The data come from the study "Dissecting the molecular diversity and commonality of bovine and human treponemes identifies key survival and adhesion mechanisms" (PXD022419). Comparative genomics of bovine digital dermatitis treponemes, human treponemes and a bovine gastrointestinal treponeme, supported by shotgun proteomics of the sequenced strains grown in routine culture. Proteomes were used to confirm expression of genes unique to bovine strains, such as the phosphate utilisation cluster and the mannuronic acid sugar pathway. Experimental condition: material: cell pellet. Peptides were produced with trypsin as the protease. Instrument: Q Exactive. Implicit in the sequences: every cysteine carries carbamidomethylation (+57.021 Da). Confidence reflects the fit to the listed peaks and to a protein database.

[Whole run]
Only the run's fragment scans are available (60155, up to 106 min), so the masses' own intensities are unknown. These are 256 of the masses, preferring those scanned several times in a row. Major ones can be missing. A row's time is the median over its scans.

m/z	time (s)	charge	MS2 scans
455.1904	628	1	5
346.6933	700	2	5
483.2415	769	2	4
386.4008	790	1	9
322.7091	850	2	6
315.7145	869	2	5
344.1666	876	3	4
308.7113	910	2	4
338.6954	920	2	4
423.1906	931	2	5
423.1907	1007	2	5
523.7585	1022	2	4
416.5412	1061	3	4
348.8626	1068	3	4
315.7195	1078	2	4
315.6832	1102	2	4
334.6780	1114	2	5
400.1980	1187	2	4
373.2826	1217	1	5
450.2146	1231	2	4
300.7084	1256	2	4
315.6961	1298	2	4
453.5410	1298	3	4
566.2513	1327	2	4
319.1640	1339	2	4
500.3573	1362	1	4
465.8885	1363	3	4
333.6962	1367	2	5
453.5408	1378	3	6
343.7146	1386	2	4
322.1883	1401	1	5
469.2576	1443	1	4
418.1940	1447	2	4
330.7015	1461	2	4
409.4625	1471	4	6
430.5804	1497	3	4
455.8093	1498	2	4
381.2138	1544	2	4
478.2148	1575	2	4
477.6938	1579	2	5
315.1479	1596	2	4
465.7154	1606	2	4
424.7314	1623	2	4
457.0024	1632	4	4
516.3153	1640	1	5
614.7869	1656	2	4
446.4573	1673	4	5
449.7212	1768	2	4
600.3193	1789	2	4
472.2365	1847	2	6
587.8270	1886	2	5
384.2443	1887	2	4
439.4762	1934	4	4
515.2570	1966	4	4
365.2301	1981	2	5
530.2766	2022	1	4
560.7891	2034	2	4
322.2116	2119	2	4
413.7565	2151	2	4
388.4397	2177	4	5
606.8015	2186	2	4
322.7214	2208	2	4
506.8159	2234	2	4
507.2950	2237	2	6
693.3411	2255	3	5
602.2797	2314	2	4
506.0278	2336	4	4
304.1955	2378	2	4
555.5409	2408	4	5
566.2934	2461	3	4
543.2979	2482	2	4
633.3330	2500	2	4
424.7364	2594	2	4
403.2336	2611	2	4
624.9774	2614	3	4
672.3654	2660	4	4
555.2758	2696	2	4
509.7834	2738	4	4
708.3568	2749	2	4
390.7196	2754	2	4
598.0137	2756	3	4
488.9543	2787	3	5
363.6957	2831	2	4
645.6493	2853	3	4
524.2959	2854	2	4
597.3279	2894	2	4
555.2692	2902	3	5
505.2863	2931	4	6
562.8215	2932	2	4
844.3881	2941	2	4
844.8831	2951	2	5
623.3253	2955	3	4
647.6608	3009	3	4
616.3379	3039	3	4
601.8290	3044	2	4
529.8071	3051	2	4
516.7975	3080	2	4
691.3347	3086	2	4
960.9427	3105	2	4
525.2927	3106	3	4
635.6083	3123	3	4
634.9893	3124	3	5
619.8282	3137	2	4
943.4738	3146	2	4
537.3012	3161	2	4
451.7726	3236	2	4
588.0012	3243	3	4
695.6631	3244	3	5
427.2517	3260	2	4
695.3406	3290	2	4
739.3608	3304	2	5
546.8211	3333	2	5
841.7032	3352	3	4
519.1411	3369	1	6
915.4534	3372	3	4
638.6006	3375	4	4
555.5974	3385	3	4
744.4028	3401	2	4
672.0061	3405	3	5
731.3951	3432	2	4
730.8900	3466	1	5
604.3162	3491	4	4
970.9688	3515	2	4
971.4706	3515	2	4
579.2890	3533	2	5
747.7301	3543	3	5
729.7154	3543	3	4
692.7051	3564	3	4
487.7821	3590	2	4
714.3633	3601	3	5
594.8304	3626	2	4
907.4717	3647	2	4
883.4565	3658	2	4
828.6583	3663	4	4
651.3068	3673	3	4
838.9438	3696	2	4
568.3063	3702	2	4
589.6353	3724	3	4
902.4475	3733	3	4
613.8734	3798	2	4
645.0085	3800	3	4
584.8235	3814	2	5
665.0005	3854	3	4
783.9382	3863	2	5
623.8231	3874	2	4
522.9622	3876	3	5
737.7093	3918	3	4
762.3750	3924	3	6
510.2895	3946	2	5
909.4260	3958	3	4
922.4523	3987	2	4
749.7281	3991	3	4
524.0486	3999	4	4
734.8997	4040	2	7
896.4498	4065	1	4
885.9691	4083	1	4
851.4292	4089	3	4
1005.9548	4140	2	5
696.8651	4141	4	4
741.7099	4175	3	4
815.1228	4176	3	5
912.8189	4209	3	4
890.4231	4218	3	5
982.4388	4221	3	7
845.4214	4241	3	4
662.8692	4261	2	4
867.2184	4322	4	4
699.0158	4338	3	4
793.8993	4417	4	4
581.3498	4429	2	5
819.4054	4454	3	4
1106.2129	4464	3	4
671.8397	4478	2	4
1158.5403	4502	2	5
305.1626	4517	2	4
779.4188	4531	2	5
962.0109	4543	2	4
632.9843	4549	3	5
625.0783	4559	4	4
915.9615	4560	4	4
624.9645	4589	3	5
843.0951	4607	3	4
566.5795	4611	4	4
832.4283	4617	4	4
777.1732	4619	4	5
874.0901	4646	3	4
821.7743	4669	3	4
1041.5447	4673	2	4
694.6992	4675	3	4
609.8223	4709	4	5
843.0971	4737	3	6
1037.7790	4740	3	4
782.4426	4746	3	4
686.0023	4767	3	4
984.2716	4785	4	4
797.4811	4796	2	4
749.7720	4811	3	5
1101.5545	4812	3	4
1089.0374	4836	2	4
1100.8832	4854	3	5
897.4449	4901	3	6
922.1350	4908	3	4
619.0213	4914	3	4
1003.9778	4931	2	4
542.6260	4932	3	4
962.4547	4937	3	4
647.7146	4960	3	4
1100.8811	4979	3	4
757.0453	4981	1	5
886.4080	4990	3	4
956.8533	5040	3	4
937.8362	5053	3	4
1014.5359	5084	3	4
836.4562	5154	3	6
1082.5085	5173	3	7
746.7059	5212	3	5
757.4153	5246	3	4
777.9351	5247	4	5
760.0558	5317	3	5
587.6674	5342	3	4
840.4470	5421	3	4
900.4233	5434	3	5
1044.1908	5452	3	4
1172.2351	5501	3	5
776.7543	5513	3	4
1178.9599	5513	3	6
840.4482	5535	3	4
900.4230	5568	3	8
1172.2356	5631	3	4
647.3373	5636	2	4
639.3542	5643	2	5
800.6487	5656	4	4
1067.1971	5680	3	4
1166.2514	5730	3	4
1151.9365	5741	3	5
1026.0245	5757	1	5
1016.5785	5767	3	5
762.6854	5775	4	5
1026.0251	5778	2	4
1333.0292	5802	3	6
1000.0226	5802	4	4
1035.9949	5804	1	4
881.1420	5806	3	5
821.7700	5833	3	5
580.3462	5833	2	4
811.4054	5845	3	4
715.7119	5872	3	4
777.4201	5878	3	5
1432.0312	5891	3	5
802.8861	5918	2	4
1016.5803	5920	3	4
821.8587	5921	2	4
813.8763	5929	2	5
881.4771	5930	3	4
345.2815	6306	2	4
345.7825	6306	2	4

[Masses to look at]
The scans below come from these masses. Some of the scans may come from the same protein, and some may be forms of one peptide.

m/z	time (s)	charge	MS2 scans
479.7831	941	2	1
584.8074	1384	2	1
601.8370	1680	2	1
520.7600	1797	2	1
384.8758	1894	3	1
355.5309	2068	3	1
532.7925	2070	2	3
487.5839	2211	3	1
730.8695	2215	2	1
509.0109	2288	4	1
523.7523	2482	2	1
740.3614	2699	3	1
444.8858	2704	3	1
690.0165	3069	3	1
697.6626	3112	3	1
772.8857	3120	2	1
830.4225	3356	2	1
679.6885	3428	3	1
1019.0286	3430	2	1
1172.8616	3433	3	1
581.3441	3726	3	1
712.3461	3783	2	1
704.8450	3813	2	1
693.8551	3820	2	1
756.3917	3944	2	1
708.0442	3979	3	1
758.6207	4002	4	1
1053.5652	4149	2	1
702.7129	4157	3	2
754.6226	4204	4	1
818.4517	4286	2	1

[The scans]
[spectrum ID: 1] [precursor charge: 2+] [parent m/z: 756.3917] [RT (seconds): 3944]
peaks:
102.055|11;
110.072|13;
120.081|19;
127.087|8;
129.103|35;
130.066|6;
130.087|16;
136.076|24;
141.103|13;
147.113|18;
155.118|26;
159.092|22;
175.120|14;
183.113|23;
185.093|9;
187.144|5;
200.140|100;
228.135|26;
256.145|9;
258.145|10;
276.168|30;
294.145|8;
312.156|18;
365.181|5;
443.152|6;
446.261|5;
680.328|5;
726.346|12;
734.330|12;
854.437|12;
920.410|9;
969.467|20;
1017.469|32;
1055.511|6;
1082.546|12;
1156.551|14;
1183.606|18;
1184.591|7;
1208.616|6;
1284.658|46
Fragment ions: 200.140 -> a2; 1284.658 -> y12; 129.103 -> y1-18; 228.135 -> b2; 969.467 -> y9; 1183.606 -> y11; 147.113 -> y1; 312.156 -> b3-17; 130.087 -> y1-17; 1082.546 -> y10; 102.055 -> imm E; 258.145 -> y2-18; 446.261 -> y4; 680.328 -> b6
Ranking:
1. NITTIDMALAGLEK with a sodium ion in place of a proton (+21.982 Da); the site is not settled: strong
Protein: Pyruvate:ferredoxin (Flavodoxin) oxidoreductase (nifJ, A0AAE6IT83, Treponema phagedenis)

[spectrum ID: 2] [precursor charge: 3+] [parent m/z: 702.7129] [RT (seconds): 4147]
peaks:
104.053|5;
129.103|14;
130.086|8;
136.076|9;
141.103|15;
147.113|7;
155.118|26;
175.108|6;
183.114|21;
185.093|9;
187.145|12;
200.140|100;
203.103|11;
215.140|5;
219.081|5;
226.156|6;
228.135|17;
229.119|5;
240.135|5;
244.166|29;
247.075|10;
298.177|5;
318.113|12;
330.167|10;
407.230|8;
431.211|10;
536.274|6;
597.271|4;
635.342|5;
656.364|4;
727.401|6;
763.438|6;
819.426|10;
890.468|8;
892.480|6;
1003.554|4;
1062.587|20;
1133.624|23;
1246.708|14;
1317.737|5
Fragment ions: 200.140 -> a2; 244.166 -> y2; 1133.624 -> y10; 1062.587 -> y9; 228.135 -> b2; 1246.708 -> y11; 129.103 -> y1-18; 318.113 -> int(DMA); 187.145 -> int(IT-28); 203.103 -> int(TT); 247.075 -> int(DM); 330.167 -> int(TID); 185.093 -> int(TT-18); 136.076 -> imm Y; 407.230 -> y3; 130.086 -> y1-17; 147.113 -> y1; 763.438 -> y6; 226.156 -> y2-18; 175.108 -> int(TT-28); 892.480 -> y7; 536.274 -> y4; 635.342 -> y5; 215.140 -> int(IT); 1317.737 -> y12; 229.119 -> int(ID); 104.053 -> imm M; 219.081 -> int(DM-28)
Ranking:
1. NITTIDMALAGLEKVEYPK: very strong
Protein: Pyruvate:ferredoxin (Flavodoxin) oxidoreductase (nifJ, A0AAE6IT83, Treponema phagedenis)

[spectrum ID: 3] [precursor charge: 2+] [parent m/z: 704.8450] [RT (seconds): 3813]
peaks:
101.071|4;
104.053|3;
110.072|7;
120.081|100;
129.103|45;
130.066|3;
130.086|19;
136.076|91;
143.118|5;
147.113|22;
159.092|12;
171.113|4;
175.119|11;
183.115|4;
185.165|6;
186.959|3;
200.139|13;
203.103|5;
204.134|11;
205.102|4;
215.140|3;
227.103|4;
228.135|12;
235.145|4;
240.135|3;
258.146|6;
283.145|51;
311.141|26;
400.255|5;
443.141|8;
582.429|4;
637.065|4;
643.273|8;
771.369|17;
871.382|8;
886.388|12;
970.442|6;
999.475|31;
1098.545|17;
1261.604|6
Fragment ions: 120.081 -> imm F; 136.076 -> imm Y; 283.145 -> a2; 129.103 -> y1-18; 999.475 -> y9; 311.141 -> b2; 147.113 -> y1; 130.086 -> y1-17; 771.369 -> y7; 1098.545 -> y10; 886.388 -> y8; 1261.604 -> y11; 104.053 -> imm M
Ranking:
1. FYVIDAMSIAEK, carrying a sodium ion in place of a proton (+21.982 Da) at an undetermined site: strong
Protein: Pyruvate:ferredoxin (Flavodoxin) oxidoreductase (nifJ, A0AAE6IT83, Treponema phagedenis)

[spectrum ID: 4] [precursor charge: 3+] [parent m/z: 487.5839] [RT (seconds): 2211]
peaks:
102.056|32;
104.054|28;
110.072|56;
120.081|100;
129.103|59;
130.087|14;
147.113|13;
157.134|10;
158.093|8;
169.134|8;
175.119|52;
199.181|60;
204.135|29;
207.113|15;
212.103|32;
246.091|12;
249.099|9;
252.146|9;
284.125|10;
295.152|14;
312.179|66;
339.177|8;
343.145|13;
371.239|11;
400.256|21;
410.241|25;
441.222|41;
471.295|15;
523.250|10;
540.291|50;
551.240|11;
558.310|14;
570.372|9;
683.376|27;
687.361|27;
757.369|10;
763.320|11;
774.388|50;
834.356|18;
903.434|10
Fragment ions: 120.081 -> imm F; 312.179 -> y2; 110.072 -> imm H; 175.119 -> y1; 540.291 -> y4; 774.388 -> b7; 441.222 -> y3; 102.056 -> imm E; 104.054 -> imm M; 410.241 -> b4-17; 558.310 -> b5; 295.152 -> y2-17; 246.091 -> int(NM); 903.434 -> y7; 158.093 -> y1-17
Ranking:
1. KAINMESFVEHR: very strong
Protein: Pyruvate:ferredoxin (Flavodoxin) oxidoreductase (nifJ, A0AAE6IT83, Treponema phagedenis)

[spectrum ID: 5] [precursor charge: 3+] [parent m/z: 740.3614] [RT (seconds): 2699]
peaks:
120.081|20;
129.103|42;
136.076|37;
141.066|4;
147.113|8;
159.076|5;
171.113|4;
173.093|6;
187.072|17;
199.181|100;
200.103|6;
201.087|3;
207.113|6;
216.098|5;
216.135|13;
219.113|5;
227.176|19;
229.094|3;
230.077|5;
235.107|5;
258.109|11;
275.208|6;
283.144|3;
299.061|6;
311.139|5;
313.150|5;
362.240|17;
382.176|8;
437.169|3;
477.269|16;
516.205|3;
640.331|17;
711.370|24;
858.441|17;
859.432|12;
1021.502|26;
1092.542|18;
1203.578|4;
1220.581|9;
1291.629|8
Fragment ions: 199.181 -> a2; 129.103 -> y1-18; 136.076 -> imm Y; 1021.502 -> y8; 711.370 -> y6; 120.081 -> imm F; 227.176 -> b2; 1092.542 -> y9; 640.331 -> y5; 858.441 -> y7; 187.072 -> int(GE); 362.240 -> y3; 477.269 -> y4; 216.135 -> int(SK); 258.109 -> int(GEA); 1291.629 -> y11; 382.176 -> int(AYF); 147.113 -> y1; 275.208 -> y2; 207.113 -> int(AY-28); 200.103 -> int(AQ); 173.093 -> int(AT); 159.076 -> int(GE-28); 311.139 -> int(YF); 230.077 -> int(DN); 219.113 -> int(FA); 235.107 -> int(AY); 171.113 -> int(IG); 1203.578 -> y10-17; 201.087 -> int(EA); 437.169 -> int(AYDS); 283.144 -> int(YF-28); 229.094 -> int(NN)
Ranking:
1. IIGEATDNNAQAYFAYDSKK: very strong
Protein: Pyruvate:ferredoxin (Flavodoxin) oxidoreductase (nifJ, A0AAE6IT83, Treponema phagedenis)

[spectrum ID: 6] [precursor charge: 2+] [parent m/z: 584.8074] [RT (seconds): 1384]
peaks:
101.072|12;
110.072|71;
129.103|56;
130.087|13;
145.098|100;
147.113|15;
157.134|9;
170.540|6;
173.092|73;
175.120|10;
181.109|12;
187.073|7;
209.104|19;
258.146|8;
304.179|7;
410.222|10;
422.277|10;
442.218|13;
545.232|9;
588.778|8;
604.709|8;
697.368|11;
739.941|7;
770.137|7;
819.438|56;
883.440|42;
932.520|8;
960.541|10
Fragment ions: 145.098 -> a2; 173.092 -> b2; 819.438 -> y7-64; 129.103 -> y1-18; 883.440 -> y7; 147.113 -> y1; 130.087 -> y1-17; 442.218 -> y7^2+; 101.072 -> imm Q; 697.368 -> y5; 422.277 -> y3; 410.222 -> y7-64^2+; 932.520 -> y8-64; 187.073 -> int(GE)
Ranking:
1. TAIGEM[Oxidation]QFKK: very strong
Protein: Pyruvate:ferredoxin (Flavodoxin) oxidoreductase (nifJ, A0AAE6IT83, Treponema phagedenis)

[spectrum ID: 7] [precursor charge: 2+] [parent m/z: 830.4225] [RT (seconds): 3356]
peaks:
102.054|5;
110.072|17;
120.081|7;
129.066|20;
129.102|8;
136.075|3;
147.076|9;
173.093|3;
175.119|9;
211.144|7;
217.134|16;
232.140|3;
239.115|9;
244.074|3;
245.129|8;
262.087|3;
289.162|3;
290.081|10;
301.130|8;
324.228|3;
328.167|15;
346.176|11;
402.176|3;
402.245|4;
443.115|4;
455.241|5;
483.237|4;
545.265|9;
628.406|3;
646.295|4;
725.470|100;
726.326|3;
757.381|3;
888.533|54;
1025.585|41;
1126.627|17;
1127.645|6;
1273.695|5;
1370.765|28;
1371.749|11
Fragment ions: 725.470 -> y7; 888.533 -> y8; 1025.585 -> y9; 1370.765 -> y12; 110.072 -> imm H; 1126.627 -> y10; 217.134 -> int(PF-28); 328.167 -> int(PFT-18); 346.176 -> int(PFT); 290.081 -> b2; 239.115 -> int(TH); 175.119 -> y1; 301.130 -> int(HY); 245.129 -> int(PF); 211.144 -> int(PL); 120.081 -> imm F; 102.054 -> a1; 1273.695 -> y11; 646.295 -> int(PFTHY); 483.237 -> int(PFTH); 402.245 -> y4; 136.075 -> imm Y; 289.162 -> y3; 324.228 -> int(PLI); 628.406 -> y6; 402.176 -> int(THY); 262.087 -> a2; 232.140 -> y2; 757.381 -> y13-17^2+
Ranking:
1. ECPFTHYPLILGGR: very strong
Protein: Pyruvate:ferredoxin (Flavodoxin) oxidoreductase (nifJ, A0AAE6IT83, Treponema phagedenis)

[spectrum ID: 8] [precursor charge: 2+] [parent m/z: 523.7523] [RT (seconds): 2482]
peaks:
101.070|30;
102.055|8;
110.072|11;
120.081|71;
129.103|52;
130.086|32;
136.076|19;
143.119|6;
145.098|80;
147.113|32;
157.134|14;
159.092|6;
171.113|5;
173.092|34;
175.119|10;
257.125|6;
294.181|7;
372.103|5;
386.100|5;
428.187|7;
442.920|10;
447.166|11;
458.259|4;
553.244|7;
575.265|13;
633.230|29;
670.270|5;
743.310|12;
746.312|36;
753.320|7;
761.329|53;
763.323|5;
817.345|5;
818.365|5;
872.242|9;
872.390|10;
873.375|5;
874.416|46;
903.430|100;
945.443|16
Compared with scan 6, the neutral mass is about 122.11 Da lighter. Shared peaks include scan 6's b2 and y1. Moved by the same mass: that scan's y7 to 761.329 (y6 here).
Fragment ions: 145.098 -> a2; 120.081 -> imm F; 761.329 -> y6; 129.103 -> y1-18; 874.416 -> y7; 173.092 -> b2; 147.113 -> y1; 130.086 -> y1-17; 101.070 -> imm Q; 945.443 -> y8; 743.310 -> y6-18; 294.181 -> y2; 753.320 -> b7; 143.119 -> int(IG-28); 171.113 -> int(IG)
Ranking:
1. TAIGEMQFK and a sodium ion in place of a proton (+21.982 Da), position not fixed by the fragments: strong
Protein: Pyruvate:ferredoxin (Flavodoxin) oxidoreductase (nifJ, A0AAE6IT83, Treponema phagedenis)

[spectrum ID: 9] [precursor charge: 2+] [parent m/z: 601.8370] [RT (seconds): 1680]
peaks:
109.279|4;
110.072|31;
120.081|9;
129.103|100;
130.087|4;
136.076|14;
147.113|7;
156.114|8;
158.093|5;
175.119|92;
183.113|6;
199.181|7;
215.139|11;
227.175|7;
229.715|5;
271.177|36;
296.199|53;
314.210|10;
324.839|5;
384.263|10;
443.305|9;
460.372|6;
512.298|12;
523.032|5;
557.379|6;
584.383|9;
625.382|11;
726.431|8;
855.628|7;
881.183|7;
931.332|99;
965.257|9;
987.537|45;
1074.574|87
Fragment ions: 175.119 -> y1; 1074.574 -> y10; 987.537 -> y9; 271.177 -> y2-17; 110.072 -> imm H; 512.298 -> y4; 215.139 -> int(TI); 625.382 -> y5; 120.081 -> imm F; 726.431 -> y6; 158.093 -> y1-17
Ranking:
1. KSGGFTISHLR: very strong
Protein: Pyruvate:ferredoxin (Flavodoxin) oxidoreductase (nifJ, A0AAE6IT83, Treponema phagedenis)

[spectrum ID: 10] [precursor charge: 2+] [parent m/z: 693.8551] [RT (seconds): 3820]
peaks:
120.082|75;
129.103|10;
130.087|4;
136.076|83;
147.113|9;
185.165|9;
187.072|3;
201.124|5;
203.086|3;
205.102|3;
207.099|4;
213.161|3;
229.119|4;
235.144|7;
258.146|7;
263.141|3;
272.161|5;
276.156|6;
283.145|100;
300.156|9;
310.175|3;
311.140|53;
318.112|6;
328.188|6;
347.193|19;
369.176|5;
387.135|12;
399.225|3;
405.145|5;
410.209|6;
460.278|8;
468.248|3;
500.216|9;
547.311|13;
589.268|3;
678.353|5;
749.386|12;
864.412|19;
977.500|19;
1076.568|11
Against scan 3, the neutral mass is about 21.98 Da lighter. The peaks in common include scan 3's b2 and y1. Moved by the same mass: that scan's y7 to 749.386, y8 to 864.412, y9 to 977.500, y10 to 1076.568.
Fragment ions: 283.145 -> a2; 136.076 -> imm Y; 120.082 -> imm F; 311.140 -> b2; 864.412 -> y8; 347.193 -> y3; 977.500 -> y9; 547.311 -> y5; 749.386 -> y7; 1076.568 -> y10; 129.103 -> y1-18; 300.156 -> int(IDA); 147.113 -> y1; 185.165 -> int(VI-28); 460.278 -> y4; 235.144 -> int(YV-28); 258.146 -> y2-18; 276.156 -> y2; 410.209 -> b3; 318.112 -> int(DAM); 328.188 -> int(VID); 272.161 -> int(SIA); 405.145 -> int(DAMS); 678.353 -> y6; 201.124 -> int(SI); 229.119 -> int(ID); 130.087 -> y1-17; 263.141 -> int(YV); 213.161 -> int(VI); 399.225 -> int(VIDA); 187.072 -> int(DA); 203.086 -> int(AM)
Ranking:
1. FYVIDAMSIAEK: very strong
Protein: Pyruvate:ferredoxin (Flavodoxin) oxidoreductase (nifJ, A0AAE6IT83, Treponema phagedenis)

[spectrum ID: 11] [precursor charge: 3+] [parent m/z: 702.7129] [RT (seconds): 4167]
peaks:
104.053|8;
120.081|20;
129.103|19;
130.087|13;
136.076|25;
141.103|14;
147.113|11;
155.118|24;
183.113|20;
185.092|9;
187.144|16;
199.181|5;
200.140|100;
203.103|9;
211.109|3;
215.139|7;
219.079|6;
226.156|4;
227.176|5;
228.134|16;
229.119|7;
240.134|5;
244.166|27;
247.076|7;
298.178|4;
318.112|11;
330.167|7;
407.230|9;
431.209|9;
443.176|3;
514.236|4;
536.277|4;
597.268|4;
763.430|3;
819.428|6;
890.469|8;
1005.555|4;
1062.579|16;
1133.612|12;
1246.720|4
Same precursor as scan 2 and at about the same time. Recurring here: that scan's y1, y2, y3, y4, y6, y9, y10 and y11.
Fragment ions: 200.140 -> a2; 244.166 -> y2; 136.076 -> imm Y; 129.103 -> y1-18; 1062.579 -> y9; 228.134 -> b2; 187.144 -> int(IT-28); 130.087 -> y1-17; 1133.612 -> y10; 147.113 -> y1; 318.112 -> int(DMA); 203.103 -> int(TT); 407.230 -> y3; 185.092 -> int(TT-18); 104.053 -> imm M; 247.076 -> int(DM); 330.167 -> int(TID); 215.139 -> int(IT); 229.119 -> int(ID); 219.079 -> int(DM-28); 1005.555 -> y8; 1246.720 -> y11; 536.277 -> y4; 226.156 -> y2-18; 763.430 -> y6; 211.109 -> b2-17
Ranking:
1. NITTIDMALAGLEKVEYPK: very strong
Protein: Pyruvate:ferredoxin (Flavodoxin) oxidoreductase (nifJ, A0AAE6IT83, Treponema phagedenis)

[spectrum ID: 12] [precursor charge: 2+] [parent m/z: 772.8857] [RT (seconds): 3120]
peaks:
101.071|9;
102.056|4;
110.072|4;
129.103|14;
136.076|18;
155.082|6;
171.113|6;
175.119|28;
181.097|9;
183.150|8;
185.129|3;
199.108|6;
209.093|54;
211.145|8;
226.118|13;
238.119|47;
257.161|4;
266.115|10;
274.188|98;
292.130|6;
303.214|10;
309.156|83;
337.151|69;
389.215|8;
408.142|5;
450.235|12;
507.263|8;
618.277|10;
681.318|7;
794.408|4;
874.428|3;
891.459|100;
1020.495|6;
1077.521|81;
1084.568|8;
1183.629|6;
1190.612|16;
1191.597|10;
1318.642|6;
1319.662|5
Fragment ions: 891.459 -> y7; 274.188 -> y2; 1077.521 -> y9; 337.151 -> b4-18; 209.093 -> b2-18; 175.119 -> y1; 136.076 -> imm Y; 1190.612 -> y10; 226.118 -> int(PGA); 450.235 -> b5-18; 266.115 -> b3-18; 618.277 -> int(PLYED); 389.215 -> y3; 183.150 -> int(PL-28); 507.263 -> b6-18; 211.145 -> int(PL); 681.318 -> y5; 155.082 -> int(PG); 1020.495 -> y8; 199.108 -> a2; 171.113 -> int(LG); 408.142 -> int(YED); 102.056 -> a1; 257.161 -> y2-17; 794.408 -> y6; 874.428 -> y7-17; 185.129 -> int(AL)
Ranking:
1. EPGALGEPLYEDVR: very strong
Protein: Pyruvate:ferredoxin (Flavodoxin) oxidoreductase (nifJ, A0AAE6IT83, Treponema phagedenis)

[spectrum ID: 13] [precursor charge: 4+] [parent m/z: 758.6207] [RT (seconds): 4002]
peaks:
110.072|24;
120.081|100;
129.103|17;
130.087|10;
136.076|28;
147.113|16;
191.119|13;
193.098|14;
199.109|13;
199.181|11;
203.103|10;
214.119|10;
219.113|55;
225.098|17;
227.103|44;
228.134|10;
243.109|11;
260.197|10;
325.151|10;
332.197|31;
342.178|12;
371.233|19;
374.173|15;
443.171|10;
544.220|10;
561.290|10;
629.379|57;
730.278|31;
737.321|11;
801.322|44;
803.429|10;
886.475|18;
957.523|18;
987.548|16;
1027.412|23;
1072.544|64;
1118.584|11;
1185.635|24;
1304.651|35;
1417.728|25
Fragment ions: 120.081 -> imm F; 801.322 -> b8; 227.103 -> int(PE); 1304.651 -> y12; 730.278 -> b7; 1417.728 -> y13; 110.072 -> imm H; 1027.412 -> b10; 371.233 -> y3-18; 225.098 -> b2; 129.103 -> y1-18; 987.548 -> y9; 147.113 -> y1; 374.173 -> int(PEF); 199.109 -> int(PE-28); 342.178 -> int(VQN); 243.109 -> int(QN); 1118.584 -> y10; 737.321 -> b8-64; 130.087 -> y1-17; 228.134 -> int(VQ); 443.171 -> b4; 214.119 -> int(NV); 803.429 -> y7; 561.290 -> y5; 544.220 -> b5; 260.197 -> y2
Ranking:
1. HSAM[Oxidation]TADAPEFVQNVLGEMALNKGDELK: very strong
Protein: Pyruvate:ferredoxin (Flavodoxin) oxidoreductase (nifJ, A0AAE6IT83, Treponema phagedenis)
Likely interfering peptide: FALIDAEQPPFIR/2 at m/z 758.91, with 219.113 -> b2; 332.197 -> b3; 629.379 -> y5; 886.475 -> y7; 1072.544 -> y9

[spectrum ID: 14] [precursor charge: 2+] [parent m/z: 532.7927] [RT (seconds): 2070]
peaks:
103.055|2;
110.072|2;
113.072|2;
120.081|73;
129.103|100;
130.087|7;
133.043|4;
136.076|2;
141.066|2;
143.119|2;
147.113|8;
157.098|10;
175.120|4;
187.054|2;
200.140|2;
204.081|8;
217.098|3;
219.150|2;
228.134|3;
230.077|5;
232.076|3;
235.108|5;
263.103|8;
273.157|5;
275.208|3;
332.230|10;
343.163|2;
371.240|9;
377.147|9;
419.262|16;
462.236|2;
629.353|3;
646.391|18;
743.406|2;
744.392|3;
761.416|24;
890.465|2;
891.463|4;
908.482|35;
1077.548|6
Fragment ions: 129.103 -> a2; 120.081 -> imm F; 908.482 -> y8; 761.416 -> y7; 646.391 -> y6; 419.262 -> y4; 157.098 -> b2; 332.230 -> y3; 377.147 -> int(FDN); 263.103 -> int(FD); 147.113 -> y1; 130.087 -> y1-17; 235.108 -> int(FD-28); 273.157 -> int(SGK); 230.077 -> int(DN); 891.463 -> y8-17; 275.208 -> y2; 228.134 -> int(NL); 744.392 -> y7-17; 343.163 -> int(DNL); 743.406 -> y7-18; 200.140 -> int(NL-28)
Ranking:
1. GVFDNLSGKK: very strong
Protein: Pyruvate:ferredoxin (Flavodoxin) oxidoreductase (nifJ, A0AAE6IT83, Treponema phagedenis)

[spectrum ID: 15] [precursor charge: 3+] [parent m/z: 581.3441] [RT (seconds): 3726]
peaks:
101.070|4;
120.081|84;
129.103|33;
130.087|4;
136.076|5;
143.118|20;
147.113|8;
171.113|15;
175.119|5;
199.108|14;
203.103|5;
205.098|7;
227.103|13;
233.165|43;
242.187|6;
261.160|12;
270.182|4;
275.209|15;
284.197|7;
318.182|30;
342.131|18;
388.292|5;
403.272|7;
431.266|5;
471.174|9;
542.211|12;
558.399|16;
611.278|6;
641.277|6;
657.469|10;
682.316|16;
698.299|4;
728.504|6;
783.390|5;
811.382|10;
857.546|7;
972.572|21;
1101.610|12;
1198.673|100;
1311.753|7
Fragment ions: 1198.673 -> y11; 120.081 -> imm F; 233.165 -> a2; 129.103 -> y1-18; 318.182 -> b3; 972.572 -> y9; 143.118 -> int(GI-28); 342.131 -> int(PED); 558.399 -> y5; 171.113 -> int(GI); 275.209 -> y2; 199.108 -> int(PE-28); 227.103 -> int(PE); 261.160 -> b2; 1101.610 -> y10; 542.211 -> int(PEDEA); 657.469 -> y6; 471.174 -> int(PEDE); 147.113 -> y1; 1311.753 -> y12; 857.546 -> y8; 403.272 -> a4; 205.098 -> int(FG); 284.197 -> int(GIL); 641.277 -> int(PEDEAV); 728.504 -> y7; 242.187 -> int(IK); 388.292 -> y3; 431.266 -> b4; 130.087 -> y1-17; 270.182 -> int(VGL)
Ranking:
1. IFGILPEDEAVGLIKK: very strong
Protein: Pyruvate:ferredoxin (Flavodoxin) oxidoreductase (nifJ, A0AAE6IT83, Treponema phagedenis)

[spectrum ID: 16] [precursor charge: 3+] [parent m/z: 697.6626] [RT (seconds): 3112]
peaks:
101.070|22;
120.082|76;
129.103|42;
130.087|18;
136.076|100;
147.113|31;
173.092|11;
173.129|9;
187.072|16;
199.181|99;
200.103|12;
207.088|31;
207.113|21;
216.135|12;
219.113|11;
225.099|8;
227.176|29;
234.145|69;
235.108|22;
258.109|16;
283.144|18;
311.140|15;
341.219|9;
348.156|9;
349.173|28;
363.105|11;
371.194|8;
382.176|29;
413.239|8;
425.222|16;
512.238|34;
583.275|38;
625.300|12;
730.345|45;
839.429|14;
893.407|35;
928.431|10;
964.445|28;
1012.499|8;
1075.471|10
Against scan 5, this peptide measures about 128.10 Da lighter. Shared peaks include that scan's b2 and y1. Shifted by that mass: scan 5's y3 to 234.145 (y2 here), y4 to 349.173 (y3 here), y5 to 512.238 (y4 here), y6 to 583.275 (y5 here), y7 to 730.345 (y6 here).
Fragment ions: 136.076 -> imm Y; 199.181 -> a2; 120.082 -> imm F; 234.145 -> y2; 730.345 -> y6; 129.103 -> y1-18; 583.275 -> y5; 893.407 -> y7; 512.238 -> y4; 147.113 -> y1; 382.176 -> int(AYF); 227.176 -> b2; 349.173 -> y3; 964.445 -> y8; 101.070 -> imm Q; 235.108 -> int(AY); 207.113 -> int(AY-28); 283.144 -> int(YF-28); 130.087 -> y1-17; 258.109 -> int(GEA); 187.072 -> int(GE); 311.140 -> int(YF); 200.103 -> int(AQ); 216.135 -> y2-18; 219.113 -> int(FA); 173.092 -> int(AT); 928.431 -> b9; 1075.471 -> y9-17; 371.194 -> int(IGEA); 413.239 -> b4
Ranking:
1. IIGEATDNNAQAYFAYDSK: very strong
Protein: Pyruvate:ferredoxin (Flavodoxin) oxidoreductase (nifJ, A0AAE6IT83, Treponema phagedenis)

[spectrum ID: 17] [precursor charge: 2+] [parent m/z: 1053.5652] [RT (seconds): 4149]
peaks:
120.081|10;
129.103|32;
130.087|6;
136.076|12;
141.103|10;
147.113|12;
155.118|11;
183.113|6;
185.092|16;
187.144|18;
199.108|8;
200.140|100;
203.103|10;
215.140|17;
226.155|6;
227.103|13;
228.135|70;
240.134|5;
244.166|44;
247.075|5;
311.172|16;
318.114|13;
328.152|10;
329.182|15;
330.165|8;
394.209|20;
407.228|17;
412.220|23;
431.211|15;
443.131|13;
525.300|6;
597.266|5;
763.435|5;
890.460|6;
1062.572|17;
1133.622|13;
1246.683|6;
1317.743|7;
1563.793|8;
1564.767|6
The same neutral mass as scan 2, in a different charge state and at about the same time. Shared peaks include that scan's b2, y1, y2, y3, y6, y9, y10 and y12.
Fragment ions: 200.140 -> a2; 228.135 -> b2; 244.166 -> y2; 129.103 -> y1-18; 412.220 -> b4-18; 187.144 -> int(IT-28); 1062.572 -> y9; 407.228 -> y3; 215.140 -> int(IT); 185.092 -> int(TT-18); 311.172 -> b3-18; 329.182 -> b3; 431.211 -> int(TTID); 318.114 -> int(DMA); 1133.622 -> y10; 136.076 -> imm Y; 147.113 -> y1; 203.103 -> int(TT); 1563.793 -> y14; 330.165 -> int(TID); 1317.743 -> y12; 525.300 -> b5-18; 226.155 -> y2-18; 130.087 -> y1-17; 247.075 -> int(DM); 763.435 -> y6
Ranking:
1. NITTIDMALAGLEKVEYPK: very strong
Protein: Pyruvate:ferredoxin (Flavodoxin) oxidoreductase (nifJ, A0AAE6IT83, Treponema phagedenis)

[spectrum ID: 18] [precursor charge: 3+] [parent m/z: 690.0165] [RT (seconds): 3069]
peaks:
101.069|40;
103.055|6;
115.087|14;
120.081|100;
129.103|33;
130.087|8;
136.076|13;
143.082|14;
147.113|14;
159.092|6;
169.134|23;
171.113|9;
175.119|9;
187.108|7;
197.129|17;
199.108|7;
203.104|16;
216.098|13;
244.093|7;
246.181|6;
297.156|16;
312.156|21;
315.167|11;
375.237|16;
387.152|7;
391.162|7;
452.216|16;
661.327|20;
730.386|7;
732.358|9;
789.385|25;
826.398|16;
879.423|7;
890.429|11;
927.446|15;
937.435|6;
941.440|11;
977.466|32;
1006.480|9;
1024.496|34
Fragment ions: 120.081 -> imm F; 1024.496 -> y9; 129.103 -> y1-18; 312.156 -> int(PVD); 826.398 -> y7; 297.156 -> b3-18; 927.446 -> y8; 147.113 -> y1; 136.076 -> imm Y; 315.167 -> b3; 1006.480 -> y9-18; 130.087 -> y1-17; 187.108 -> b2
Ranking:
1. VSQLPVDGTFPTGTTQYEK: strong
Protein: Pyruvate:ferredoxin (Flavodoxin) oxidoreductase (nifJ, A0AAE6IT83, Treponema phagedenis)
Likely interfering peptide: AAEDVTFNEISTGAGNDISR/3 at m/z 689.66, with 143.082 -> b2; 175.119 -> y1; 375.237 -> y3; 387.152 -> b4; 661.327 -> y6; 789.385 -> y8; 890.429 -> y9; 977.466 -> y10

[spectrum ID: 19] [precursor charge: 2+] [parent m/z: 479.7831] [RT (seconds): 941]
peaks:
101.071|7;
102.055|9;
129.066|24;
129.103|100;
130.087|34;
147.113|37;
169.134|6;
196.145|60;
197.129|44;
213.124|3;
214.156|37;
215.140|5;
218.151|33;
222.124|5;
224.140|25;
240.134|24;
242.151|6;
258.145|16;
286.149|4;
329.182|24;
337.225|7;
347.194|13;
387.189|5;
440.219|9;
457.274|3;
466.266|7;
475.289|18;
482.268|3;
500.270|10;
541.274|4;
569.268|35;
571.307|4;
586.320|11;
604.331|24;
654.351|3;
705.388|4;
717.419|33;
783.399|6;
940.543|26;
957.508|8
Fragment ions: 129.103 -> y1-18; 147.113 -> y1; 214.156 -> a2; 130.087 -> y1-17; 717.419 -> y6; 218.151 -> y2; 224.140 -> b2-18; 240.134 -> int(EK-18); 329.182 -> y3-18; 604.331 -> y5; 475.289 -> y4; 258.145 -> int(EK); 347.194 -> y3; 586.320 -> y5-18; 500.270 -> int(IEKE); 102.055 -> imm E; 337.225 -> b3-18; 101.071 -> a1; 466.266 -> b4-18; 242.151 -> b2; 387.189 -> int(EKE); 457.274 -> y4-18
Ranking:
1. QIIEKEAK: very strong
Protein: Pyruvate:ferredoxin (Flavodoxin) oxidoreductase (nifJ, A0AAE6IT83, Treponema phagedenis)

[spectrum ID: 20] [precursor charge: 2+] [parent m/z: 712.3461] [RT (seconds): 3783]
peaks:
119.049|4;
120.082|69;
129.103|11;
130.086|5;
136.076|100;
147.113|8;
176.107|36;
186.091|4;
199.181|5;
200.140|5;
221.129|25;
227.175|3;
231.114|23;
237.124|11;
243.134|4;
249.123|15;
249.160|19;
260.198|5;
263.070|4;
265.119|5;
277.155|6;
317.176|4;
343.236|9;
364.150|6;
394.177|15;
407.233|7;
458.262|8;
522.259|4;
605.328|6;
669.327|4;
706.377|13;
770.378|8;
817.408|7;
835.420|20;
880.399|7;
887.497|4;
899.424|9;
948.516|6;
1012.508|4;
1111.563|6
Fragment ions: 136.076 -> imm Y; 120.082 -> imm F; 221.129 -> a2; 231.114 -> b2-18; 835.420 -> y7-64; 249.160 -> int(YL-28); 249.123 -> b2; 394.177 -> b3-18; 706.377 -> y6-64; 237.124 -> int(TY-28); 129.103 -> y1-18; 899.424 -> y7; 343.236 -> y3-64; 147.113 -> y1; 458.262 -> y4-64; 770.378 -> y6; 407.233 -> y3; 364.150 -> int(TFD); 277.155 -> int(YL); 605.328 -> y5-64; 1111.563 -> y9-64; 260.198 -> y2; 265.119 -> int(TY); 130.086 -> y1-17; 1012.508 -> y8; 669.327 -> y5; 522.259 -> y4; 243.134 -> int(LE); 263.070 -> int(DM[Oxidation])
Ranking:
1. FTYLETFDM[Oxidation]LK: very strong
Protein: Pyruvate:ferredoxin (Flavodoxin) oxidoreductase (nifJ, A0AAE6IT83, Treponema phagedenis)

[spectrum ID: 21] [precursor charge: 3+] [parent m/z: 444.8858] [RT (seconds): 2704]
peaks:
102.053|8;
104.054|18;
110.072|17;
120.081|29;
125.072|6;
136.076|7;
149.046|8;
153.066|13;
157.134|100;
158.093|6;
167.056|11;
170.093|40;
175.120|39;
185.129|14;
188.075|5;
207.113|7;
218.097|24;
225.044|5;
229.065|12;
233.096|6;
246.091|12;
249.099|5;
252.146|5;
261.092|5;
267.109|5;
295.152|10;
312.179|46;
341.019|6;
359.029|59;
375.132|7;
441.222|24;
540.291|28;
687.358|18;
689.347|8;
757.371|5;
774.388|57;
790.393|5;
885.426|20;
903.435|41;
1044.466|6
Relative to scan 4, the neutral mass is about 128.09 Da lighter. Recurring here: that scan's y1, y2, y3, y4 and y7.
Fragment ions: 157.134 -> a2; 774.388 -> y6; 312.179 -> y2; 903.435 -> y7; 175.120 -> y1; 120.081 -> imm F; 540.291 -> y4; 218.097 -> int(NM-28); 441.222 -> y3; 885.426 -> y7-18; 687.358 -> y5; 104.054 -> imm M; 110.072 -> imm H; 185.129 -> b2; 246.091 -> int(NM); 295.152 -> y2-17; 375.132 -> int(NME); 233.096 -> int(ME-28); 158.093 -> y1-17; 757.371 -> y6-17; 261.092 -> int(ME); 249.099 -> int(EH-18); 267.109 -> int(EH)
Ranking:
1. AINMESFVEHR: very strong
Protein: Pyruvate:ferredoxin (Flavodoxin) oxidoreductase (nifJ, A0AAE6IT83, Treponema phagedenis)

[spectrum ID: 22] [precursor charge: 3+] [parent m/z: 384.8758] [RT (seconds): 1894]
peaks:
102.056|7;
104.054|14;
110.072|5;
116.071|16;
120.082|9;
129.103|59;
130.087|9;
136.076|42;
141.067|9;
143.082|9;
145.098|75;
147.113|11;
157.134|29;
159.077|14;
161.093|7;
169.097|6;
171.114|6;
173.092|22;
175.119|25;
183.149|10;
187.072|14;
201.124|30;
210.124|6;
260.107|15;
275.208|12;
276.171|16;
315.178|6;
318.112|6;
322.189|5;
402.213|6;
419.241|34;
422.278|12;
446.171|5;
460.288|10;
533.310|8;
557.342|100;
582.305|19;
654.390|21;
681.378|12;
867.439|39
Against scan 6, the neutral mass is about 15.99 Da lighter. Shared peaks include scan 6's b2, y1 and y3. Shifted by that mass: scan 6's y5 to 681.378, y7 to 867.439.
Fragment ions: 145.098 -> a2; 129.103 -> y1-18; 867.439 -> y7; 173.092 -> b2; 104.054 -> imm M; 275.208 -> y2; 422.278 -> y3; 681.378 -> y5; 147.113 -> y1; 130.087 -> y1-17; 120.082 -> imm F; 533.310 -> y4-17; 102.056 -> imm E; 318.112 -> int(GEM); 446.171 -> int(GEMQ)
Ranking:
1. TAIGEMQFKK: very strong
Protein: Pyruvate:ferredoxin (Flavodoxin) oxidoreductase (nifJ, A0AAE6IT83, Treponema phagedenis)

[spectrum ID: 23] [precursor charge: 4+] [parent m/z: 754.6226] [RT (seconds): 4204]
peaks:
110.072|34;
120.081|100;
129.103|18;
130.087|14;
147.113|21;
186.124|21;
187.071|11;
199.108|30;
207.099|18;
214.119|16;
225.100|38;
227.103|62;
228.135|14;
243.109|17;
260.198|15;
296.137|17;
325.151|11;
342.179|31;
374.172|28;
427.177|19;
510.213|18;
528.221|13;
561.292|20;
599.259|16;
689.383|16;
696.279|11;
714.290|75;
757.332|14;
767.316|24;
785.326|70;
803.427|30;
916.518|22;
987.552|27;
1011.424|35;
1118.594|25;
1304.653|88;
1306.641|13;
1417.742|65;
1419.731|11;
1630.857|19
Relative to scan 13, the neutral mass is about 15.99 Da lighter. Recurring here: scan 13's y1, y2, y5, y7, y9, y10, y12 and y13. Moved by the same mass: that scan's b4 to 427.177, b5 to 528.221, b7 to 714.290, b8 to 785.326, b10 to 1011.424.
Fragment ions: 120.081 -> imm F; 1304.653 -> y12; 714.290 -> b7; 785.326 -> b8; 1417.742 -> y13; 227.103 -> int(PE); 225.100 -> b2; 1011.424 -> b10; 110.072 -> imm H; 342.179 -> int(VQN); 199.108 -> int(PE-28); 803.427 -> y7; 374.172 -> int(PEF); 987.552 -> y9; 1118.594 -> y10; 767.316 -> b8-18; 916.518 -> y8; 186.124 -> int(KG); 147.113 -> y1; 561.292 -> y5; 1630.857 -> y15; 427.177 -> b4; 129.103 -> y1-18; 510.213 -> b5-18; 296.137 -> b3; 243.109 -> int(QN); 599.259 -> b6; 214.119 -> int(NV); 689.383 -> y6; 260.198 -> y2; 757.332 -> a8; 130.087 -> y1-17; 228.135 -> int(VQ); 528.221 -> b5; 696.279 -> b7-18; 187.071 -> int(AD)
Ranking:
1. HSAMTADAPEFVQNVLGEMALNKGDELK: very strong
Protein: Pyruvate:ferredoxin (Flavodoxin) oxidoreductase (nifJ, A0AAE6IT83, Treponema phagedenis)

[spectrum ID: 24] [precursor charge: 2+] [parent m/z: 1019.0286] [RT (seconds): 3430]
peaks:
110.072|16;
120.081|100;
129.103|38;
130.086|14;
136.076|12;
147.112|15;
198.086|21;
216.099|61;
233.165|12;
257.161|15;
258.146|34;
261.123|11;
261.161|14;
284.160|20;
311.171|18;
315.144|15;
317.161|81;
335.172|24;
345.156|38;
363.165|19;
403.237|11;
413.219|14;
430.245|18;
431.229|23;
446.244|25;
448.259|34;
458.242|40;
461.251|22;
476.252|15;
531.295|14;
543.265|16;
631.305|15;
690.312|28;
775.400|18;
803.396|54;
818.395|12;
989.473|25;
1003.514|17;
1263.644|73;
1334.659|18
Fragment ions: 120.081 -> imm F; 1263.644 -> y10; 216.099 -> b3; 458.242 -> b5-18; 345.156 -> b4-18; 129.103 -> y1-18; 258.146 -> y2-17; 690.312 -> int(PYGKDE); 335.172 -> a4; 461.251 -> y3; 198.086 -> b3-18; 363.165 -> b4; 1334.659 -> b13; 1003.514 -> y8; 147.112 -> y1; 476.252 -> b5; 315.144 -> int(WQ); 257.161 -> y2-18; 261.161 -> int(FL); 130.086 -> y1-17; 136.076 -> imm Y; 818.395 -> y6; 233.165 -> int(FL-28); 261.123 -> int(PY)
Ranking:
1. GGTFLLNAPYGKDEIWQK: very strong
Protein: Pyruvate:ferredoxin (Flavodoxin) oxidoreductase (nifJ, A0AAE6IT83, Treponema phagedenis)

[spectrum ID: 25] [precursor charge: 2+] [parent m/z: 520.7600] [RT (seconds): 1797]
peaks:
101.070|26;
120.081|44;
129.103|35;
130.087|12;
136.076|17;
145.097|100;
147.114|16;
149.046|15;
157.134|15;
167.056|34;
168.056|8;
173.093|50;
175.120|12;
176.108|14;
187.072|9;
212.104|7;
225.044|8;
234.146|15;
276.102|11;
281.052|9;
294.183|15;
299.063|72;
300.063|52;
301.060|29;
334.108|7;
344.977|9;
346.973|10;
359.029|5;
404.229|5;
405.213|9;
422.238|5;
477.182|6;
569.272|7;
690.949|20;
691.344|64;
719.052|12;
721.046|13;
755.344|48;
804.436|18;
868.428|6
Against scan 6, this peptide measures about 128.09 Da lighter. Recurring here: that scan's b2 and y1. Moved by the same mass: that scan's y3 to 294.183 (y2 here), y5 to 569.272 (y4 here), y7 to 755.344 (y6 here).
Fragment ions: 145.097 -> a2; 691.344 -> y6-64; 173.093 -> b2; 755.344 -> y6; 120.081 -> imm F; 129.103 -> y1-18; 101.070 -> imm Q; 147.114 -> y1; 294.183 -> y2; 130.087 -> y1-17; 405.213 -> y3-17; 569.272 -> y4; 334.108 -> int(GEM[Oxidation]); 868.428 -> y7; 422.238 -> y3; 404.229 -> y3-18
Ranking:
1. TAIGEM[Oxidation]QFK: very strong
Protein: Pyruvate:ferredoxin (Flavodoxin) oxidoreductase (nifJ, A0AAE6IT83, Treponema phagedenis)

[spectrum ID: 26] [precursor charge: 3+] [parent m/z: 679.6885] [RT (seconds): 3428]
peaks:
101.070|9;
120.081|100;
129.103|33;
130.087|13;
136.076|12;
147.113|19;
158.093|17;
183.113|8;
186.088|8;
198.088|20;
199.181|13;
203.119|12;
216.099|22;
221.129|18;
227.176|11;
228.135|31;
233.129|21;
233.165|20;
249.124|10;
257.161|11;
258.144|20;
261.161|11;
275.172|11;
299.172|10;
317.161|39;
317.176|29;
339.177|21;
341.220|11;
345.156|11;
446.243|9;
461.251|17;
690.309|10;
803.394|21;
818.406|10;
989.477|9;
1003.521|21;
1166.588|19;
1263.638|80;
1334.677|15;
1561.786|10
The same neutral mass as scan 24, in a different charge state and at about the same time. Recurring here: scan 24's b3, b13, y1, y3, y6, y8 and y10.
Fragment ions: 120.081 -> imm F; 1263.638 -> y10; 129.103 -> y1-18; 228.135 -> int(LN); 216.099 -> b3; 1003.521 -> y8; 233.165 -> int(FL-28); 198.088 -> b3-18; 258.144 -> y2-17; 147.113 -> y1; 1166.588 -> y9; 221.129 -> int(TF-28); 158.093 -> int(NA-28); 461.251 -> y3; 1334.677 -> b13; 199.181 -> int(LL-28); 130.087 -> y1-17; 136.076 -> imm Y; 227.176 -> int(LL); 275.172 -> y2; 345.156 -> b4-18; 261.161 -> int(FL); 341.220 -> int(LLN); 257.161 -> y2-18; 818.406 -> y6; 249.124 -> int(TF); 299.172 -> int(LNA); 690.309 -> int(PYGKDE); 446.243 -> int(PYGK); 101.070 -> imm Q; 186.088 -> int(NA)
Ranking:
1. GGTFLLNAPYGKDEIWQK: very strong
Protein: Pyruvate:ferredoxin (Flavodoxin) oxidoreductase (nifJ, A0AAE6IT83, Treponema phagedenis)

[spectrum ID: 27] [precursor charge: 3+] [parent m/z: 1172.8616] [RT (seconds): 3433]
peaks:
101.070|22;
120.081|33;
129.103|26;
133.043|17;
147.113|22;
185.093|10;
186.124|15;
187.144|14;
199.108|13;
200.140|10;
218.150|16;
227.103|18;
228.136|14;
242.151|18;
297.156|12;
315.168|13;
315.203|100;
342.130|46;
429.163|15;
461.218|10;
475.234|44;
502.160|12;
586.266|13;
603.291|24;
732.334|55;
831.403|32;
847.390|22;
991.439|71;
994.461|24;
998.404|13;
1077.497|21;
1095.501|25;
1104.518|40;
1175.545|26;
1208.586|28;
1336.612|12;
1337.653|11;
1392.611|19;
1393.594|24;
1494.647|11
Fragment ions: 315.203 -> y3; 991.439 -> y8; 732.334 -> y6; 342.130 -> int(PED); 475.234 -> y4; 1104.518 -> y9; 120.081 -> imm F; 831.403 -> y7; 1208.586 -> b11; 129.103 -> y1-18; 1175.545 -> y10; 1095.501 -> b10; 994.461 -> b9; 603.291 -> y5; 847.390 -> b8; 101.070 -> imm Q; 147.113 -> y1; 1077.497 -> b10-18; 1392.611 -> y12; 242.151 -> int(IQ); 227.103 -> int(PE); 133.043 -> imm C(cam); 218.150 -> y2; 186.124 -> b2; 429.163 -> int(SPED); 228.136 -> int(QV); 315.168 -> b3; 199.108 -> int(PE-28); 586.266 -> y5-17; 297.156 -> b3-18; 502.160 -> int(PEDC); 185.093 -> int(SP); 200.140 -> y2-18
Ranking:
1. GKEFENAAFTIQVSPEDCTGCALCVEQCPAK: very strong
Protein: Pyruvate:ferredoxin (Flavodoxin) oxidoreductase (nifJ, A0AAE6IT83, Treponema phagedenis)

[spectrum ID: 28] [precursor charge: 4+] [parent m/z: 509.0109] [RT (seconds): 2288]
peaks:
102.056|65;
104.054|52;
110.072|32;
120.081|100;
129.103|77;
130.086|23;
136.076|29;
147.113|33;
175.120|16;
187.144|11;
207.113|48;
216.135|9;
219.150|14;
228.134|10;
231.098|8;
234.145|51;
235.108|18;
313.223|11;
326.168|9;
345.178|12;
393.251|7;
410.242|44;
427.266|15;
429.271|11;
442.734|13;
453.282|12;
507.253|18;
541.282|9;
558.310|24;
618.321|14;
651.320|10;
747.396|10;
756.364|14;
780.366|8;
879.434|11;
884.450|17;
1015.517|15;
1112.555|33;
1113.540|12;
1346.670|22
Compared with scan 4, this peptide measures about 572.28 Da heavier. The peaks in common include that scan's b5. Shifted by that mass: scan 4's y1 to 747.396 (y6 here), y2 to 884.450 (y7 here), y4 to 1112.555 (y9 here).
Fragment ions: 120.081 -> imm F; 129.103 -> y1-18; 102.056 -> imm E; 104.054 -> imm M; 234.145 -> y2; 207.113 -> int(SF-28); 410.242 -> b4-17; 1112.555 -> y9; 147.113 -> y1; 110.072 -> imm H; 558.310 -> b5; 130.086 -> y1-17; 1346.670 -> y11; 507.253 -> y8^2+; 235.108 -> int(SF); 884.450 -> y7; 427.266 -> b4; 756.364 -> b7-18; 442.734 -> y7^2+; 345.178 -> y3-18; 313.223 -> b3; 747.396 -> y6; 228.134 -> int(IN); 216.135 -> y2-18; 541.282 -> b5-17
Ranking:
1. KAINMESFVEHREVESK: very strong
Protein: Pyruvate:ferredoxin (Flavodoxin) oxidoreductase (nifJ, A0AAE6IT83, Treponema phagedenis)

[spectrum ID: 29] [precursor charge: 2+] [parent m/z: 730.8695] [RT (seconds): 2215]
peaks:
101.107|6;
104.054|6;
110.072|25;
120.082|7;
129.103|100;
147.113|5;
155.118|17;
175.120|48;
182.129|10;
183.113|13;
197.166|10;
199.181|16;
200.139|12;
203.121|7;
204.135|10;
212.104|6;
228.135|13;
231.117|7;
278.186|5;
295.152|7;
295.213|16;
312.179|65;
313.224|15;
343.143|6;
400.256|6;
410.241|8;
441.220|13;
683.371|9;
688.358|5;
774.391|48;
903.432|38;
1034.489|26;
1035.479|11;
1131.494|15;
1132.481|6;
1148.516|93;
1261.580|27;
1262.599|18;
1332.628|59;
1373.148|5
The same neutral mass as scan 4, at another charge and at about the same time. Recurring here: that scan's b7, y1, y2, y3 and y7.
Fragment ions: 1148.516 -> y9; 312.179 -> y2; 1332.628 -> y11; 175.120 -> y1; 774.391 -> b7; 903.432 -> y7; 1261.580 -> y10; 1034.489 -> y8; 110.072 -> imm H; 295.213 -> b3-18; 1131.494 -> y9-17; 313.224 -> b3; 228.135 -> int(IN); 441.220 -> y3; 183.113 -> b2-17; 200.139 -> b2; 182.129 -> b2-18; 410.241 -> b4-17; 295.152 -> y2-17; 120.082 -> imm F; 101.107 -> a1; 104.054 -> imm M
Ranking:
1. KAINMESFVEHR: very strong
Protein: Pyruvate:ferredoxin (Flavodoxin) oxidoreductase (nifJ, A0AAE6IT83, Treponema phagedenis)

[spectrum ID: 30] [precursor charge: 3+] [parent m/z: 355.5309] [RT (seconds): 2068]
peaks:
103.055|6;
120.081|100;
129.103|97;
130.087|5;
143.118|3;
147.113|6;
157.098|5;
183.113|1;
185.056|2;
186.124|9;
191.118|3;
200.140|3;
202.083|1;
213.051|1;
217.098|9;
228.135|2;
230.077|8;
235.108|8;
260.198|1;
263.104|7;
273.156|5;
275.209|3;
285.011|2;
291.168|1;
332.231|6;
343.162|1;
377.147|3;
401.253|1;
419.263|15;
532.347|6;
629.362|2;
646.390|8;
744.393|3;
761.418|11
Same neutral mass as scan 14, at another charge and at about the same time. Shared peaks include that scan's b2, y1, y2, y3, y4, y6 and y7.
Fragment ions: 120.081 -> imm F; 129.103 -> a2; 419.263 -> y4; 761.418 -> y7; 186.124 -> int(GK); 646.390 -> y6; 235.108 -> int(FD-28); 230.077 -> int(DN); 263.104 -> int(FD); 332.231 -> y3; 147.113 -> y1; 532.347 -> y5; 157.098 -> b2; 273.156 -> int(SGK); 130.087 -> y1-17; 377.147 -> int(FDN); 200.140 -> int(NL-28); 275.209 -> y2; 744.393 -> y7-17; 228.135 -> int(NL); 629.362 -> y6-17; 343.162 -> int(DNL); 202.083 -> int(DN-28); 401.253 -> y4-18
Ranking:
1. GVFDNLSGKK: very strong
Protein: Pyruvate:ferredoxin (Flavodoxin) oxidoreductase (nifJ, A0AAE6IT83, Treponema phagedenis)

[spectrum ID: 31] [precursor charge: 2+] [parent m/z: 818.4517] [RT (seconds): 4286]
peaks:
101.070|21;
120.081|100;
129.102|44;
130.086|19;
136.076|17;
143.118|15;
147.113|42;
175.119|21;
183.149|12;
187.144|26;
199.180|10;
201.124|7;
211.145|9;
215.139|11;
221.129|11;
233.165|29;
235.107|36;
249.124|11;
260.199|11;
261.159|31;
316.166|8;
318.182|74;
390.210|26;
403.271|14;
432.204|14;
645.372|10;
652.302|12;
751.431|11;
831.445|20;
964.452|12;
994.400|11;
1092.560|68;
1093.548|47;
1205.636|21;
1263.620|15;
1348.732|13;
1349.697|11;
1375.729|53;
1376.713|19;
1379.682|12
Against scan 15, this peptide measures about 106.12 Da lighter. The peaks in common include that scan's b2, b3 and y1. Moved by the same mass: that scan's y8 to 751.431 (y7 here), y11 to 1092.560 (y10 here), y12 to 1205.636 (y11 here).
Fragment ions: 120.081 -> imm F; 318.182 -> b3; 1092.560 -> y10; 1375.729 -> y13; 129.102 -> y1-18; 147.113 -> y1; 261.159 -> b2; 233.165 -> a2; 1205.636 -> y11; 1376.713 -> b13; 130.086 -> y1-17; 1263.620 -> b12; 183.149 -> int(LP-28); 751.431 -> y7; 260.199 -> y2; 211.145 -> int(LP)
Ranking:
1. IFGILPEDEAVGLIK + a sodium ion in place of a proton (+21.982 Da) (site open): strong
Protein: Pyruvate:ferredoxin (Flavodoxin) oxidoreductase (nifJ, A0AAE6IT83, Treponema phagedenis)

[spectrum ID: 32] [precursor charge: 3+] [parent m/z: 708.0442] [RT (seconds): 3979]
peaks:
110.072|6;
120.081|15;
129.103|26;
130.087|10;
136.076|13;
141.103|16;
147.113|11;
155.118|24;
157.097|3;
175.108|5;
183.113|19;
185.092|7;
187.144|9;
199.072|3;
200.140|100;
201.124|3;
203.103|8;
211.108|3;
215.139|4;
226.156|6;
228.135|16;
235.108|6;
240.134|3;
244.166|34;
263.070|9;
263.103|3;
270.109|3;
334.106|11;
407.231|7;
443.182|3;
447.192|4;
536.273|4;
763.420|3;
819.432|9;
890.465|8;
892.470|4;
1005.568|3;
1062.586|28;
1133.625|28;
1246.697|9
Against scan 2, this peptide measures about 15.99 Da heavier. The peaks in common include that scan's b2, y1, y2, y3, y4, y9, y10 and y11.
Fragment ions: 200.140 -> a2; 244.166 -> y2; 1133.625 -> y10; 1062.586 -> y9; 129.103 -> y1-18; 228.135 -> b2; 136.076 -> imm Y; 334.106 -> int(DM[Oxidation]A); 147.113 -> y1; 130.087 -> y1-17; 263.070 -> int(DM[Oxidation]); 187.144 -> int(IT-28); 1246.697 -> y11; 203.103 -> int(TT); 407.231 -> y3; 185.092 -> int(TT-18); 226.156 -> y2-18; 175.108 -> int(TT-28); 215.139 -> int(IT); 447.192 -> int(IDM[Oxidation]A); 536.273 -> y4; 1005.568 -> y8; 211.108 -> b2-17
Ranking:
1. NITTIDM[Oxidation]ALAGLEKVEYPK: very strong
Protein: Pyruvate:ferredoxin (Flavodoxin) oxidoreductase (nifJ, A0AAE6IT83, Treponema phagedenis)

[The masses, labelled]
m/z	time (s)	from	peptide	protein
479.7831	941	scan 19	QIIEKEAK	nifJ
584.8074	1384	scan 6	TAIGEM[Oxidation]QFKK	nifJ
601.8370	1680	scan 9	KSGGFTISHLR	nifJ
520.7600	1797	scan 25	TAIGEM[Oxidation]QFK	nifJ
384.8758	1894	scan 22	TAIGEMQFKK	nifJ
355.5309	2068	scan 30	GVFDNLSGKK	nifJ
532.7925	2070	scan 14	GVFDNLSGKK	nifJ
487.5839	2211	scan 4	KAINMESFVEHR	nifJ
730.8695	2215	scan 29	KAINMESFVEHR	nifJ
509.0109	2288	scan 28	KAINMESFVEHREVESK	nifJ
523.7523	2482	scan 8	TAIGEMQFK plus a sodium ion in place of a proton (+21.982 Da), site not determined	nifJ
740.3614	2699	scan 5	IIGEATDNNAQAYFAYDSKK	nifJ
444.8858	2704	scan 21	AINMESFVEHR	nifJ
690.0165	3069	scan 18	VSQLPVDGTFPTGTTQYEK	nifJ
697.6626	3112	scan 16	IIGEATDNNAQAYFAYDSK	nifJ
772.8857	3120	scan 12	EPGALGEPLYEDVR	nifJ
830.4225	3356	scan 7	ECPFTHYPLILGGR	nifJ
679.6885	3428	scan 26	GGTFLLNAPYGKDEIWQK	nifJ
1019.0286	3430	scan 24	GGTFLLNAPYGKDEIWQK	nifJ
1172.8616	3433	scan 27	GKEFENAAFTIQVSPEDCTGCALCVEQCPAK	nifJ
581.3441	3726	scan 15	IFGILPEDEAVGLIKK	nifJ
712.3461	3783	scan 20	FTYLETFDM[Oxidation]LK	nifJ
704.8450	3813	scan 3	FYVIDAMSIAEK, carrying a sodium ion in place of a proton (+21.982 Da) at an undetermined site	nifJ
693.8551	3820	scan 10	FYVIDAMSIAEK	nifJ
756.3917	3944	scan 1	NITTIDMALAGLEK with a sodium ion in place of a proton (+21.982 Da) (unlocalised)	nifJ
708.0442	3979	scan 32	NITTIDM[Oxidation]ALAGLEKVEYPK	nifJ
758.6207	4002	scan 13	HSAM[Oxidation]TADAPEFVQNVLGEMALNKGDELK	nifJ
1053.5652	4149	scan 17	NITTIDMALAGLEKVEYPK	nifJ
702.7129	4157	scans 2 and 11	NITTIDMALAGLEKVEYPK	nifJ
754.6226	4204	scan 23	HSAMTADAPEFVQNVLGEMALNKGDELK	nifJ
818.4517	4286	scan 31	IFGILPEDEAVGLIK + a sodium ion in place of a proton (+21.982 Da) (site open)	nifJ

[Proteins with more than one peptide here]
- Scans 1, 2, 3, 4, 5, 6, 7, 8, 9, 10, 11, 12, 13, 14, 15, 16, 17, 18, 19, 20, 21, 22, 23, 24, 25, 26, 27, 28, 29, 30, 31 and 32: 22 peptides of Pyruvate:ferredoxin (Flavodoxin) oxidoreductase (nifJ, A0AAE6IT83, Treponema phagedenis). These scans cover residues 333-370, 385-394, 447-476, 499-509, 514-531, 539-558, 576-591, 608-626, 635-681, 735-765 and 773-789 of its 1184 residues.